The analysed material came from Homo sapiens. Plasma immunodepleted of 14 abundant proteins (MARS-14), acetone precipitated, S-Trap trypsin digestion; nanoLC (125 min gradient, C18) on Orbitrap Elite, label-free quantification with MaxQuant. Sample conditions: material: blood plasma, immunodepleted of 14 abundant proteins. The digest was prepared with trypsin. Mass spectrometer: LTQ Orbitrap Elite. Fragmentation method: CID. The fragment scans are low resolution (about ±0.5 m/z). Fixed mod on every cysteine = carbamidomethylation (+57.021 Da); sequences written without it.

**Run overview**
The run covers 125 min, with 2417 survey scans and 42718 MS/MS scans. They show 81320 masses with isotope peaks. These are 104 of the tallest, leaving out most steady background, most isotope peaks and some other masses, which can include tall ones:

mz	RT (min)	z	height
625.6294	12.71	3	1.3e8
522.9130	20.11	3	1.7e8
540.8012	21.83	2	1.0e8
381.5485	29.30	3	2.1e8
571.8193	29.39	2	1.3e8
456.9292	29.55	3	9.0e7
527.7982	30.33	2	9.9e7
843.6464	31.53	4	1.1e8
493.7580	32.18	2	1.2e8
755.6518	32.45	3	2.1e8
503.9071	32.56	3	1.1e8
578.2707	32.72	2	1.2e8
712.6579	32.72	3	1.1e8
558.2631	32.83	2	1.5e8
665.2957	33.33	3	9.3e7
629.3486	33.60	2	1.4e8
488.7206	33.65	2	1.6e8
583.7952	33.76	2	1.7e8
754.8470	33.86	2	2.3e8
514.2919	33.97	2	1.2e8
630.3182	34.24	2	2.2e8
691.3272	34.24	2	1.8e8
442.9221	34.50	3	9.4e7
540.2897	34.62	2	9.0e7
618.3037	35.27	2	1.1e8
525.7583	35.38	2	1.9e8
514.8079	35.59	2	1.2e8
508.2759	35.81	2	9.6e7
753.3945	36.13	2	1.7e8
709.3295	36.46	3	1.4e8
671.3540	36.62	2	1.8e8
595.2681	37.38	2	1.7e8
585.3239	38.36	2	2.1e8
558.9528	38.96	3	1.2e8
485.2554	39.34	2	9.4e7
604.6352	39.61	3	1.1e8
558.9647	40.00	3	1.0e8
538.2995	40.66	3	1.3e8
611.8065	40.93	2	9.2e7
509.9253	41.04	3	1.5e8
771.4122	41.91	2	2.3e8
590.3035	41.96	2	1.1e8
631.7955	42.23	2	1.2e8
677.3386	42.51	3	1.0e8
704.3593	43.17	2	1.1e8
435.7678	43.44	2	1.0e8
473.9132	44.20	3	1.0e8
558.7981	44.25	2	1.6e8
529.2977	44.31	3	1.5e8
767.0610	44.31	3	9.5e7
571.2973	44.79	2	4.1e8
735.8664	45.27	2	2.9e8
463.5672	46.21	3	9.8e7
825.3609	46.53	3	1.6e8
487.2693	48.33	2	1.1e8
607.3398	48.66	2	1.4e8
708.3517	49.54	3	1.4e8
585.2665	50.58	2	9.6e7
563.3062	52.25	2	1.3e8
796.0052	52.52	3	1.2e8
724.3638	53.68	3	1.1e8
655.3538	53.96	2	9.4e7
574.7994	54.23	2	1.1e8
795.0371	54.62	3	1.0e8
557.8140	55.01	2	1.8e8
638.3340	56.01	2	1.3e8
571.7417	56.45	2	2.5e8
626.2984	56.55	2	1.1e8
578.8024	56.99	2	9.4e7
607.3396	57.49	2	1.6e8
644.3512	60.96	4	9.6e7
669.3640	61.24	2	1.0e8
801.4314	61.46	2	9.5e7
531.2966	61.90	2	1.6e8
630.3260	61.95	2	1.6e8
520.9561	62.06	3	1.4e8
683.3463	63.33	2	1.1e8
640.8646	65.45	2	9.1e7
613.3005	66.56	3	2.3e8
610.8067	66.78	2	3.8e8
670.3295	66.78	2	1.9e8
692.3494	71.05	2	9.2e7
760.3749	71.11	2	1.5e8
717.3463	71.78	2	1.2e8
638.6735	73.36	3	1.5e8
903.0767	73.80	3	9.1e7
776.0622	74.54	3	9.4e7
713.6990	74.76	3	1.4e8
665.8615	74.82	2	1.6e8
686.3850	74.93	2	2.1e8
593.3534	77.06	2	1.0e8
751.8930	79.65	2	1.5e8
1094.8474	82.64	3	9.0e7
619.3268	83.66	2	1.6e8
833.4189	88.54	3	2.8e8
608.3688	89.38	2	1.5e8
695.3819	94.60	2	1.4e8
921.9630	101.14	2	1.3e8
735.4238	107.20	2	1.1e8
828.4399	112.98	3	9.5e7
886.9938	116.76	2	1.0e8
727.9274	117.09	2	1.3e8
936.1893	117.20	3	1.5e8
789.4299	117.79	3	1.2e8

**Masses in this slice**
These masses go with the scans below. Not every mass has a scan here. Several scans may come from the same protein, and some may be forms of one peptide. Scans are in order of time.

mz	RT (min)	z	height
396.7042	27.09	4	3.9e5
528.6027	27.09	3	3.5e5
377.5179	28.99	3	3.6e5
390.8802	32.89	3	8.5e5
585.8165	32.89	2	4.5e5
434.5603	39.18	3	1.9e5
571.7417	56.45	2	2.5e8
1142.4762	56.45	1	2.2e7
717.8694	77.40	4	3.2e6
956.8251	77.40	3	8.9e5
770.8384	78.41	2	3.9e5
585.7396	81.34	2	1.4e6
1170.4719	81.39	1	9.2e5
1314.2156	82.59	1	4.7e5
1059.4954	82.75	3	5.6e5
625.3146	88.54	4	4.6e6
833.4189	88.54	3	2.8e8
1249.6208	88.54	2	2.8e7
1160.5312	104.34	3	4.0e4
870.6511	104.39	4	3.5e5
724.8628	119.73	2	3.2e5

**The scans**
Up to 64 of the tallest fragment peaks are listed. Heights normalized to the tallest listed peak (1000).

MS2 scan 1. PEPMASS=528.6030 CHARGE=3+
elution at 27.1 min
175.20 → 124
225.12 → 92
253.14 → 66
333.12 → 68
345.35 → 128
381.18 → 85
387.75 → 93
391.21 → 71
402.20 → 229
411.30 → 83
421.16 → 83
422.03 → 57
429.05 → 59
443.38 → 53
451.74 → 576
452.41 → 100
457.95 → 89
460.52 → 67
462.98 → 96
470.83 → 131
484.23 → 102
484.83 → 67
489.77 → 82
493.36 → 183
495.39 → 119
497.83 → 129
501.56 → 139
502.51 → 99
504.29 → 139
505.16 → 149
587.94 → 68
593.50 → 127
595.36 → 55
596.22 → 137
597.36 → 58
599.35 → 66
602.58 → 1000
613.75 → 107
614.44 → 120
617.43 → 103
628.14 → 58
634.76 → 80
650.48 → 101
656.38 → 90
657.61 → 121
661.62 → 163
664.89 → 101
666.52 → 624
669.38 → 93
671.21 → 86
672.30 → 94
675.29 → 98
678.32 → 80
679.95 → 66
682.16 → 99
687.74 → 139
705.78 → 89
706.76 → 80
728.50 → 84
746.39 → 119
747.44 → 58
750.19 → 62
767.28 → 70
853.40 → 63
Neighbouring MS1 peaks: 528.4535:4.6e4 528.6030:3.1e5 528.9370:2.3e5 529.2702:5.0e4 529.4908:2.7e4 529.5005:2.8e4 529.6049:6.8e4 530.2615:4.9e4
Match: (+27.99)-SHKWDRELISER, medium; or S(+27.99)HKWDRELISER, very low
The site of the modification is ambiguous.
Explained peaks (best match):
* 175.20 = y1 +R
* 391.21 = y3 +SE
* 504.29 = y4 +I
* 617.43 = y5 +L
* 746.39 = y6 +E
* 451.74 = y7 2+ +R
* 602.58 = y9 2+ +WD
* 402.20 = y9 3+
* 666.52 = y10 2+ +K
* 253.14 = b2 +(+27.99)-SH
* 381.18 = b3 +K
* 682.16 = b5 +WD
* 484.23 = b7 2+ +RE
* 599.35 = y5-H2O
* 225.12 = a2
* 747.44 = y6 13C

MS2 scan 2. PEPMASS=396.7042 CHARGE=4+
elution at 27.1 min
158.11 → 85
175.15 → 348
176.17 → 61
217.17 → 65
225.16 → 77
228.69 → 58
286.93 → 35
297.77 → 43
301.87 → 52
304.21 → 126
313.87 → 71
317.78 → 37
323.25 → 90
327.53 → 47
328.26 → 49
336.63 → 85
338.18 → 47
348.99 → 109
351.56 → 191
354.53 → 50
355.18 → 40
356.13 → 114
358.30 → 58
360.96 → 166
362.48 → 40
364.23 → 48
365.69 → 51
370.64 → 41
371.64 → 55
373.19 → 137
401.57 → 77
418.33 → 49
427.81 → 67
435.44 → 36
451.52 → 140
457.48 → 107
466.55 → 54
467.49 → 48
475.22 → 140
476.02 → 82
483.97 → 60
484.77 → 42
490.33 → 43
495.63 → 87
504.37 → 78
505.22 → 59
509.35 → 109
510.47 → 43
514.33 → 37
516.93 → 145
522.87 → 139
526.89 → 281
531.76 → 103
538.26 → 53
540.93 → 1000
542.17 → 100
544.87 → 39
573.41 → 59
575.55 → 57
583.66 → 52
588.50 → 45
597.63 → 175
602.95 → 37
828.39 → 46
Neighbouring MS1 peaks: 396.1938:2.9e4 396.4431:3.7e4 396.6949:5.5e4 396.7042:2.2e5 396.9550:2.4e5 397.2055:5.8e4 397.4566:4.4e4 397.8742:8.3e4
Match: (+27.99)-SHKWDRELISER, medium
Explained peaks:
* 175.15 = y1 +R
* 304.21 = y2 +E
* 504.37 = y4 +IS
* 509.35 = y8 2+
* 323.25 = b7 3+
* 540.93 = b8 2+ +L
* 360.96 = b8 3+
* 597.63 = b9 2+ +I
* 158.11 = y1-NH3
* 373.19 = y3-H2O
* 364.23 = b3-NH3
* 475.22 = b7-H2O 2+
* 531.76 = b8-H2O 2+
* 225.16 = a2

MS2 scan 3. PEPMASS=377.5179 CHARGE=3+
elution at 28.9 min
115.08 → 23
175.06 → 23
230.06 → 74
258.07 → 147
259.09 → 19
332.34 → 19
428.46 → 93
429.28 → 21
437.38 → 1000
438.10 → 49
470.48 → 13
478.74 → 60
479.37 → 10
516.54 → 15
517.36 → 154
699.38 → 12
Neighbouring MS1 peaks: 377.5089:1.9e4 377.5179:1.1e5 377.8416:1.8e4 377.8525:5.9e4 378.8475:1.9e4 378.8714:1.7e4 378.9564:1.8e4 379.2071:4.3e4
Match: PCPGRGHGHR, medium
Explained peaks:
* 175.06 = y1 +R
* 437.38 = y8 2+
* 517.36 = y9 2+ +C
* 258.07 = b2 +PC
* 478.74 = b9 2+
* 428.46 = y8-H2O 2+
* 230.06 = a2

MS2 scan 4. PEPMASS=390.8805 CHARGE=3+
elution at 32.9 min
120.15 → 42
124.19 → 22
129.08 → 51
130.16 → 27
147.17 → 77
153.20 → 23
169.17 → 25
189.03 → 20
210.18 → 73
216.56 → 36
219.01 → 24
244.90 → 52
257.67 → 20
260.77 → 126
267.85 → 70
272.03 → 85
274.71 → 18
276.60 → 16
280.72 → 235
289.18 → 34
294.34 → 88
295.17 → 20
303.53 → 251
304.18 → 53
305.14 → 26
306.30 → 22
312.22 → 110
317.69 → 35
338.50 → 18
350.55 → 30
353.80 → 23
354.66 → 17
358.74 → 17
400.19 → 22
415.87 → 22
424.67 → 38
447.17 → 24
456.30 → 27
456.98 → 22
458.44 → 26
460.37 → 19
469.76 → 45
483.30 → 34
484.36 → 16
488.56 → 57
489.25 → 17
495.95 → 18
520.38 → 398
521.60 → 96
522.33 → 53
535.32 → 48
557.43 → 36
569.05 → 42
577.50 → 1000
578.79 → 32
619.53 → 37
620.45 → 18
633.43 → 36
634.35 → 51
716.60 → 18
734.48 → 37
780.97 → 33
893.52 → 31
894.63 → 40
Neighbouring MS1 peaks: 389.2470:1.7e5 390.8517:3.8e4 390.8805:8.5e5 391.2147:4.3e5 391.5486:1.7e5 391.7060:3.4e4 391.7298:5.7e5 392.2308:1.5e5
Match: QGHNS(+27.99)VFLIK, fairly high
Explained peaks:
* 147.17 = y1 +K
* 520.38 = y4 +FLI
* 260.77 = y4 2+
* 619.53 = y5 +V
* 734.48 = y6 +S(+27.99)
* 456.30 = b8 2+
* 120.15 = immonium F
* 620.45 = y5 13C

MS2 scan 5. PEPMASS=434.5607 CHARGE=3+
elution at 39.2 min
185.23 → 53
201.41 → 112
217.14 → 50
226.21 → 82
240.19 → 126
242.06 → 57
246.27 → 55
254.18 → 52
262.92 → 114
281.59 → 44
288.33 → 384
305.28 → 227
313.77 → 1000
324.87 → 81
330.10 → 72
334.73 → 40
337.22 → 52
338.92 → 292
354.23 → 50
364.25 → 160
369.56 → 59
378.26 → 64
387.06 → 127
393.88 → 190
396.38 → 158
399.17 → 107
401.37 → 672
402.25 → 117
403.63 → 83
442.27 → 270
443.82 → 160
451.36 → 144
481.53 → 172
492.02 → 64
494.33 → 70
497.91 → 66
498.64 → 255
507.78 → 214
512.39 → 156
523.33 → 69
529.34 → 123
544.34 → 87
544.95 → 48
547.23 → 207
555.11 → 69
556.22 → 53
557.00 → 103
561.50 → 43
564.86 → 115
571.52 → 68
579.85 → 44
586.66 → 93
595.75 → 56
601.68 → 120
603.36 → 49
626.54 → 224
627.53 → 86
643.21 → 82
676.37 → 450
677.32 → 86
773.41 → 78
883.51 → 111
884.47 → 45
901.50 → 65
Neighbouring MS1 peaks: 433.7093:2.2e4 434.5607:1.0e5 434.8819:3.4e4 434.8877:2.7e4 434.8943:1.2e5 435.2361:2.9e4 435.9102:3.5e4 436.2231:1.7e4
Match: EKCFE(-18.01)PQLLR, medium; or E(-18.01)KCFEPQLLR, very low
The site of the modification is ambiguous.
Explained peaks (best match):
* 288.33 = y2 +LR
* 401.37 = y3 +L
* 201.41 = y3 2+
* 529.34 = y4 +Q
* 626.54 = y5 +P
* 313.77 = y5 2+
* 369.56 = y6 2+ +E(-18.01)
* 676.37 = b5
* 338.92 = b5 2+
* 773.41 = b6 +P
* 901.50 = b7 +Q
* 451.36 = b7 2+
* 507.78 = b8 2+ +L
* 512.39 = y4-NH3
* 240.19 = b2-H2O
* 547.23 = b4-H2O
* 402.25 = y3 13C
* 627.53 = y5 13C
* 677.32 = b5 13C

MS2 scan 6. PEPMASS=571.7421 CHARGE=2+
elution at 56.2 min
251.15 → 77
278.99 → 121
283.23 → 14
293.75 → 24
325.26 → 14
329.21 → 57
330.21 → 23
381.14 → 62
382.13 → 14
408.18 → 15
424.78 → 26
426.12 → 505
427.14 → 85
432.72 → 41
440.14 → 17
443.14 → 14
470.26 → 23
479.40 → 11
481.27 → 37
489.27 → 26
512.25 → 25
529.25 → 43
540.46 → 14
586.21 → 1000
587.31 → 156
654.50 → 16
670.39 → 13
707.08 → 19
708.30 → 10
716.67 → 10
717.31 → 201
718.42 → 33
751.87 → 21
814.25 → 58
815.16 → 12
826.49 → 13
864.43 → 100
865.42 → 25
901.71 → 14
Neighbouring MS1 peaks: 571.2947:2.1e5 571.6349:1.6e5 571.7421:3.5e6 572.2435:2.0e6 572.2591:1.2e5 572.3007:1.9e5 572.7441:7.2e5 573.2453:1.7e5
Match: DYFMPCPGR, high
Explained peaks:
* 329.21 = y3 +PGR
* 489.27 = y4 +C
* 586.21 = y5 +P
* 293.75 = y5 2+
* 717.31 = y6 +M
* 864.43 = y7 +F
* 432.72 = y7 2+
* 278.99 = b2 +DY
* 426.12 = b3 +F
* 814.25 = b6 +MPC
* 251.15 = a2
* 529.25 = a4
* 427.14 = b3 13C
* 587.31 = y5 13C
* 718.42 = y6 13C
* 815.16 = b6 13C
* 865.42 = y7 13C

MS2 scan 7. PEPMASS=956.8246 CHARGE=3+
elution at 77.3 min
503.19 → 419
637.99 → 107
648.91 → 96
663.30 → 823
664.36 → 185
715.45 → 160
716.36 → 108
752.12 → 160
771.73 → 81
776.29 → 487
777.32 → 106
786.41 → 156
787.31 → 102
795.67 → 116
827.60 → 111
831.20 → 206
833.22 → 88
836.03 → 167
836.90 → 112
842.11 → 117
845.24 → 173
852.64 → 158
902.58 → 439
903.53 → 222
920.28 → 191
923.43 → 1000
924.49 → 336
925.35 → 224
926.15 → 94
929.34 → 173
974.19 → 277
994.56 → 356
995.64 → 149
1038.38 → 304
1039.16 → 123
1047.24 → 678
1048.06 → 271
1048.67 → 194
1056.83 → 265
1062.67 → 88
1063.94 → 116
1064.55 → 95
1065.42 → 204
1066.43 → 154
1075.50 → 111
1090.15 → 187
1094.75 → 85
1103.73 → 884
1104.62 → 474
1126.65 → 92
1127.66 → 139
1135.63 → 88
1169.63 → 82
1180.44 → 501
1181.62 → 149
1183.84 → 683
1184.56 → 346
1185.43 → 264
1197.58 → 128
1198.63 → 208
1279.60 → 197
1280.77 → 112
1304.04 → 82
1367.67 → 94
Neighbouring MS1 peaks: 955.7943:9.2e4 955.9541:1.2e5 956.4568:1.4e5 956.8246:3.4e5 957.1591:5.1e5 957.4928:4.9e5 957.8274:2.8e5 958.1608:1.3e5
Match: LEKEVGTPHGIILDSVDAAFICPGSSR, high
Explained peaks:
* 503.19 = y5
* 663.30 = y6 +C
* 776.29 = y7 +I
* 923.43 = y8 +F
* 994.56 = y9 +A
* 1065.42 = y10 +A
* 1180.44 = y11 +D
* 1279.60 = y12 +V
* 1056.83 = y20 2+
* 1135.63 = y22 2+ +GT
* 637.99 = b12 2+
* 752.12 = b14 2+ +LD
* 795.67 = b15 2+ +S
* 902.58 = b17 2+ +VD
* 1047.24 = b20 2+ +AAF
* 1103.73 = b21 2+ +I
* 1183.84 = b22 2+ +C
* 1304.04 = b25 2+ +PGS
* 836.03 = b16-H2O 2+
* 1094.75 = b21-H2O 2+
* 664.36 = y6 13C
* 777.32 = y7 13C
* 924.49 = y8 13C
* 995.64 = y9 13C
* 1066.43 = y10 13C
* 1181.62 = y11 13C
* 1280.77 = y12 13C

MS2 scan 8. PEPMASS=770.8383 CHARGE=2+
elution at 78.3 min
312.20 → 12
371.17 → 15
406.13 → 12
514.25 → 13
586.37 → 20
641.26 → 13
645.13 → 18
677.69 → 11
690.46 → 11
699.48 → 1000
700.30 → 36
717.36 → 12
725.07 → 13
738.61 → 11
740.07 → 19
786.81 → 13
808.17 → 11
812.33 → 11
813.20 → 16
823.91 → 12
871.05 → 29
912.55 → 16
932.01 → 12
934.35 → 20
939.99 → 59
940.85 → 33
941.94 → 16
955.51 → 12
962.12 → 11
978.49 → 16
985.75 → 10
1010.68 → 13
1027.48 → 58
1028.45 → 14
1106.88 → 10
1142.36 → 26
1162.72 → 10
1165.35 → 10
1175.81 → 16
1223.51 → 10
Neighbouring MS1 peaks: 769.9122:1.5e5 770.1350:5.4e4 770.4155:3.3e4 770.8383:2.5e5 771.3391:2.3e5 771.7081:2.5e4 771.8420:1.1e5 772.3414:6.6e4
Match: (+27.99)-DVRDYFMPCPGR, fairly high
Explained peaks:
* 1027.48 = y8
* 1142.36 = y9 +D
* 699.48 = y11 2+ +VR
* 1028.45 = y8 13C

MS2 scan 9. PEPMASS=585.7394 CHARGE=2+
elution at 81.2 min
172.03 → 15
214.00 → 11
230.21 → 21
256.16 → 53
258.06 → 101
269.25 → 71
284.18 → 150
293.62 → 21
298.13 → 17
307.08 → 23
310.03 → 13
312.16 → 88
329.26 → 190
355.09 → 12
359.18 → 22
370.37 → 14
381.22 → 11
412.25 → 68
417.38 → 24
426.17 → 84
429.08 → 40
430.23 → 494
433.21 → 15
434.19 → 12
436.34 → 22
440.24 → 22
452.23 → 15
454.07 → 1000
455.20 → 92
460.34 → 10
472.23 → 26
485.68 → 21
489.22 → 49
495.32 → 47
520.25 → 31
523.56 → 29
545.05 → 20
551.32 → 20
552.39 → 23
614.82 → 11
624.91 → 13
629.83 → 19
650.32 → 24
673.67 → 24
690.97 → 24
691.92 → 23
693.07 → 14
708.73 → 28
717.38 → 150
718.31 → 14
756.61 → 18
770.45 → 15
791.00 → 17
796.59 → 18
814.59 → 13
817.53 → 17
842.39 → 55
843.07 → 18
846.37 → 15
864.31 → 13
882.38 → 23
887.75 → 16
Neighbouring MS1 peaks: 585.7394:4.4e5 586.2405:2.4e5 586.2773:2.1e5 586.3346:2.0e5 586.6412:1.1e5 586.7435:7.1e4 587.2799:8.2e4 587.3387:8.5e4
Match: RDGCIDM(+15.99)CK, fairly high
Explained peaks:
* 307.08 = y2 +CK
* 454.07 = y3 +M(+15.99)
* 842.39 = y6 +CID
* 329.26 = b3 +RDG
* 489.22 = b4 +C
* 717.38 = b6 +ID
* 882.38 = y7-NH3
* 312.16 = b3-NH3
* 472.23 = b4-NH3
* 455.20 = y3 13C
* 718.31 = b6 13C

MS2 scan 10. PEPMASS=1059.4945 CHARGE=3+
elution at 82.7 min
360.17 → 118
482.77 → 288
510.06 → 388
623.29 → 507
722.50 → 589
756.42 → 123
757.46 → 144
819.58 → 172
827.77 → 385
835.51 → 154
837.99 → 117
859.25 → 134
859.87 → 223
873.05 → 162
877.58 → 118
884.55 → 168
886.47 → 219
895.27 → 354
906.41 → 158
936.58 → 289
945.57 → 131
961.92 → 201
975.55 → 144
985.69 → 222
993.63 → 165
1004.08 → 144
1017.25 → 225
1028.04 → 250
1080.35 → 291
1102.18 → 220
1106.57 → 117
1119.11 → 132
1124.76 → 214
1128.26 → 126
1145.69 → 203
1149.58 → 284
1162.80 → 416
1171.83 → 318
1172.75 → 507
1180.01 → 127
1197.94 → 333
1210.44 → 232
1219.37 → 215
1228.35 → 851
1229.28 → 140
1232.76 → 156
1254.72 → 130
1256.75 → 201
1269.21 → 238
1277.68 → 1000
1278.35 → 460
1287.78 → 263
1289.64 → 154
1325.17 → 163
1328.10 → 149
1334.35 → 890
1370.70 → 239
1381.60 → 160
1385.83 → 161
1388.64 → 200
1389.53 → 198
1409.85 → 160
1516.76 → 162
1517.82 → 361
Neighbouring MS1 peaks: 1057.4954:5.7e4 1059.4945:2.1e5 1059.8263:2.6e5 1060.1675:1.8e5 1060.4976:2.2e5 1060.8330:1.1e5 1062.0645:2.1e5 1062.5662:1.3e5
Match: (+27.99)-CSPHLVLSALTSDNHGATYAFSGTHYWR, medium; or CS(+27.99)PHLVLSALTSDNHGATYAFSGTHYWR, very low
The site of the modification is ambiguous.
Explained peaks (best match):
* 819.58 = y6
* 906.41 = y7 +S
* 1124.76 = y9 +AF
* 1287.78 = y10 +Y
* 1388.64 = y11 +T
* 1516.76 = y13 +GA
* 827.77 = y14 2+ +H
* 884.55 = y15 2+ +N
* 985.69 = y17 2+ +SD
* 1128.26 = y20 2+ +ALT
* 1171.83 = y21 2+ +S
* 1228.35 = y22 2+ +L
* 1277.68 = y23 2+ +V
* 1334.35 = y24 2+ +L
* 510.06 = b4
* 623.29 = b5 +L
* 722.50 = b6 +V
* 835.51 = b7 +L
* 993.63 = b9 +SA
* 1409.85 = b13
* 859.87 = b16 2+ +NHG
* 895.27 = b17 2+ +A
* 945.57 = b18 2+ +T
* 1180.01 = b22 2+
* 1370.70 = y11-H2O
* 1162.80 = y21-H2O 2+
* 975.55 = b9-H2O
* 936.58 = b18-H2O 2+
* 1106.57 = b10 or y9-H2O
* 1389.53 = y11 13C

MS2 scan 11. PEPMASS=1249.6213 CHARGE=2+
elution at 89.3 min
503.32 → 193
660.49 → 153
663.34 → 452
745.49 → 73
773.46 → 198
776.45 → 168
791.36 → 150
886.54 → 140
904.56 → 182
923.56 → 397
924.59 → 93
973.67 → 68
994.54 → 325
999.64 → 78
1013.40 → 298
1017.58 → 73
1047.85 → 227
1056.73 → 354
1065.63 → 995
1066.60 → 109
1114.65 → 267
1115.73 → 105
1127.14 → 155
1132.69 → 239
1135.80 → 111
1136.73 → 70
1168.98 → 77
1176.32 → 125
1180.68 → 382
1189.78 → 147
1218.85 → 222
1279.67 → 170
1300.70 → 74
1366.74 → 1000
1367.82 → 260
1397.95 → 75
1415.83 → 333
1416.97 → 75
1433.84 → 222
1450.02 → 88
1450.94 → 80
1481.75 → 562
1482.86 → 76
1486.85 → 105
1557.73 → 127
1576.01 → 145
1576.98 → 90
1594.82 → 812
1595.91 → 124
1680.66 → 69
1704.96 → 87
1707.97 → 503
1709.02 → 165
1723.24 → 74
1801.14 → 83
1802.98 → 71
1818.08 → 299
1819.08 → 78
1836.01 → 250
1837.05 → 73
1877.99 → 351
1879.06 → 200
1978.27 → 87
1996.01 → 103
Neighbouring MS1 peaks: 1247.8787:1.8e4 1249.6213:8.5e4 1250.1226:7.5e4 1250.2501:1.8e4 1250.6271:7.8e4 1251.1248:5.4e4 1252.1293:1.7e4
Compared with scan 7, the neutral mass is about 370.22 Da lighter. The peaks in common include scan 7's y7, y8, y9, y10, y11, y12, y20 2+ and y22 2+.
Match: EVGTPHGIILDSVDAAFICPGSSR, high
Explained peaks:
* 503.32 = y5
* 663.34 = y6 +C
* 776.45 = y7 +I
* 923.56 = y8 +F
* 994.54 = y9 +A
* 1065.63 = y10 +A
* 1180.68 = y11 +D
* 1279.67 = y12 +V
* 1366.74 = y13 +S
* 1481.75 = y14 +D
* 1594.82 = y15 +L
* 1707.97 = y16 +I
* 1877.99 = y18 +GI
* 1056.73 = y20 2+ +PH
* 1135.80 = y22 2+ +GT
* 791.36 = b8
* 904.56 = b9 +I
* 1017.58 = b10 +L
* 1132.69 = b11 +D
* 1433.84 = b14 +SVD
* 1576.01 = b16 +AA
* 1836.01 = b18 +FI
* 1996.01 = b19 +C
* 1802.98 = y17-H2O
* 1047.85 = y20-H2O 2+
* 1176.32 = y23-H2O 2+
* 773.46 = b8-H2O
* 886.54 = b9-H2O
* 999.64 = b10-H2O
* 1114.65 = b11-H2O
* 1300.70 = b13-H2O
* 1415.83 = b14-H2O
* 1486.85 = b15-H2O
* 1704.96 = b17-H2O
* 1818.08 = b18-H2O
* 924.59 = y8 13C
* 1066.60 = y10 13C
* 1115.73 = b11-H2O 13C
* 1367.82 = y13 13C
* 1416.97 = b14-H2O 13C
* 1482.86 = y14 13C
* 1576.98 = b16 13C
* 1595.91 = y15 13C
* 1709.02 = y16 13C
* 1819.08 = b18-H2O 13C
* 1837.05 = b18 13C
* 1879.06 = y18 13C

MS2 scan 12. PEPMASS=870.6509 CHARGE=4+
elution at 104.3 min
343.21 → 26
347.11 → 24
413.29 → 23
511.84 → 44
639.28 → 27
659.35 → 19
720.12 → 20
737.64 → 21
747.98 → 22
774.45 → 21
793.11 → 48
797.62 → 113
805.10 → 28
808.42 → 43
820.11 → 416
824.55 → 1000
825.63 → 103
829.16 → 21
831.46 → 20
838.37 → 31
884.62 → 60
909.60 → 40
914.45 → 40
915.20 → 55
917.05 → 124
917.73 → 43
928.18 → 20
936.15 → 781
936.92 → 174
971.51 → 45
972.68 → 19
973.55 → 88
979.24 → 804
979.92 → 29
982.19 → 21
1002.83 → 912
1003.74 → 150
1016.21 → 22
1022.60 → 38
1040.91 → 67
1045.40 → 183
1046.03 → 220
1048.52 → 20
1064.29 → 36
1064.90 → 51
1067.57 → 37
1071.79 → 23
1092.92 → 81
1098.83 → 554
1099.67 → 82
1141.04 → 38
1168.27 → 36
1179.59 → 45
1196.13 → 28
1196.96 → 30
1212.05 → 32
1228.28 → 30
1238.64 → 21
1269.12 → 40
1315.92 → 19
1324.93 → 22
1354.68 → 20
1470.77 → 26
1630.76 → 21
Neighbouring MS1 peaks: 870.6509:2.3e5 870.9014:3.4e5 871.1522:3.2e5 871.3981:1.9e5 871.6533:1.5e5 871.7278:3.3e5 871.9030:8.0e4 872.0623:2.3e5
Match: GECQAEGVLFFQGDREWFWDLATGTM(+15.99)KER, high
Explained peaks:
* 838.37 = y7
* 909.60 = y8 +A
* 1022.60 = y9 +L
* 511.84 = y9 2+
* 1470.77 = y12 +FWD
* 971.51 = y15 2+ +REW
* 917.05 = y22 3+
* 936.15 = y23 3+ +G
* 979.24 = y24 3+ +E
* 1002.83 = y25 3+ +A
* 1045.40 = y26 3+ +Q
* 1098.83 = y27 3+ +C
* 347.11 = b3 +GEC
* 831.46 = b8
* 1238.64 = b11 +LFF
* 1092.92 = y27-H2O 3+ or y27-NH3 3+

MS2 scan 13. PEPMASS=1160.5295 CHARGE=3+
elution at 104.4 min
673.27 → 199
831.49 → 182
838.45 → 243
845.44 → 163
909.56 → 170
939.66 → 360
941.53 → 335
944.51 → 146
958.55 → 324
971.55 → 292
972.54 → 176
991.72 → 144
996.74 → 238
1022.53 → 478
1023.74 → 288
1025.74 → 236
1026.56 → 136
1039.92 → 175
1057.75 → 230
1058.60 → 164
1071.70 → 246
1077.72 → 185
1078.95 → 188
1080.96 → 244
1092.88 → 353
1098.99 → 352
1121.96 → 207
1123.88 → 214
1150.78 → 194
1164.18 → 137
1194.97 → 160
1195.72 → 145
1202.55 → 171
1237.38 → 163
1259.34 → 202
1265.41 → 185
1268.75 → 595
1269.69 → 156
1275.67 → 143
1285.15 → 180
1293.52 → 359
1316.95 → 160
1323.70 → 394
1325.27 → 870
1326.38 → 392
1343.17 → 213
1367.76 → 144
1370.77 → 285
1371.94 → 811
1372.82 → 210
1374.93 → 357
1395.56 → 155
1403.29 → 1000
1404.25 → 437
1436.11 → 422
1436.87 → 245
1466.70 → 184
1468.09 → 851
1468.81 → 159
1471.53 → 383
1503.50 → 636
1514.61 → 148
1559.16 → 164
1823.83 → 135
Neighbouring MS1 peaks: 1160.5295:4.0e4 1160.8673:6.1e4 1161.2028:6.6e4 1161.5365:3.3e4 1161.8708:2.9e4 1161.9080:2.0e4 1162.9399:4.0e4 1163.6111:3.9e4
The same neutral mass as scan 12, at another charge and at about the same time. The peaks in common include that scan's b8, y7, y8, y9 and y15 2+.
Match: GECQAEGVLFFQGDREWFWDLATGTM(+15.99)KER, high
Explained peaks:
* 838.45 = y7
* 909.56 = y8 +A
* 1022.53 = y9 +L
* 1323.70 = y11 +WD
* 971.55 = y15 2+
* 1057.75 = y17 2+ +GD
* 1121.96 = y18 2+ +Q
* 1194.97 = y19 2+ +F
* 1268.75 = y20 2+ +F
* 1325.27 = y21 2+ +L
* 1374.93 = y22 2+ +V
* 1403.29 = y23 2+ +G
* 1468.09 = y24 2+ +E
* 1503.50 = y25 2+ +A
* 831.49 = b8
* 944.51 = b9 +L
* 1823.83 = b16
* 1078.95 = b18 2+ +WF
* 1371.94 = b23 2+

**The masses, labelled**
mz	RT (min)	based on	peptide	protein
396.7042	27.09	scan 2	(+27.99)-SHKWDRELISER (uncertain)	HPX, if the peptide is right
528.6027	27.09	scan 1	(+27.99)-SHKWDRELISER (site uncertain)	HPX
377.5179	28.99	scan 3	PCPGRGHGHR (uncertain)	HPX, if the peptide is right
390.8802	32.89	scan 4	QGHNS(+27.99)VFLIK	HPX
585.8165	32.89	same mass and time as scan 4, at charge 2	QGHNS(+27.99)VFLIK	HPX
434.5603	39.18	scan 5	EKCFE(-18.01)PQLLR (site uncertain)	F12
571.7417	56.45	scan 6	DYFMPCPGR	HPX
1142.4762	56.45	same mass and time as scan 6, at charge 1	DYFMPCPGR	HPX
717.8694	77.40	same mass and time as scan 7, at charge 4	LEKEVGTPHGIILDSVDAAFICPGSSR	HPX
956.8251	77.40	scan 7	LEKEVGTPHGIILDSVDAAFICPGSSR	HPX
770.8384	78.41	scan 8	(+27.99)-DVRDYFMPCPGR	HPX
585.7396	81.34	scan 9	RDGCIDM(+15.99)CK	DNAH7
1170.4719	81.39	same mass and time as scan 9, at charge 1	RDGCIDM(+15.99)CK	DNAH7
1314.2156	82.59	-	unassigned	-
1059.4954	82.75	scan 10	(+27.99)-CSPHLVLSALTSDNHGATYAFSGTHYWR (site uncertain)	HPX
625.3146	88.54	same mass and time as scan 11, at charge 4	EVGTPHGIILDSVDAAFICPGSSR	HPX
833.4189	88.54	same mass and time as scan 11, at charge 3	EVGTPHGIILDSVDAAFICPGSSR	HPX
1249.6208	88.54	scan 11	EVGTPHGIILDSVDAAFICPGSSR	HPX
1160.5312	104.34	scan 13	GECQAEGVLFFQGDREWFWDLATGTM(+15.99)KER	HPX
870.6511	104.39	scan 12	GECQAEGVLFFQGDREWFWDLATGTM(+15.99)KER	HPX
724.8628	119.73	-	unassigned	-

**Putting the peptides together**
- Scans 1, 4, 6, 7, 8, 10, 11, 12 and 13: 8 peptides of Hemopexin (HPX, P02790). These scans cover residues 78-89, 103-112, 152-180, 223-234, 257-284 and 345-371 of its 462 residues. Scans 2 and 3 may belong here too.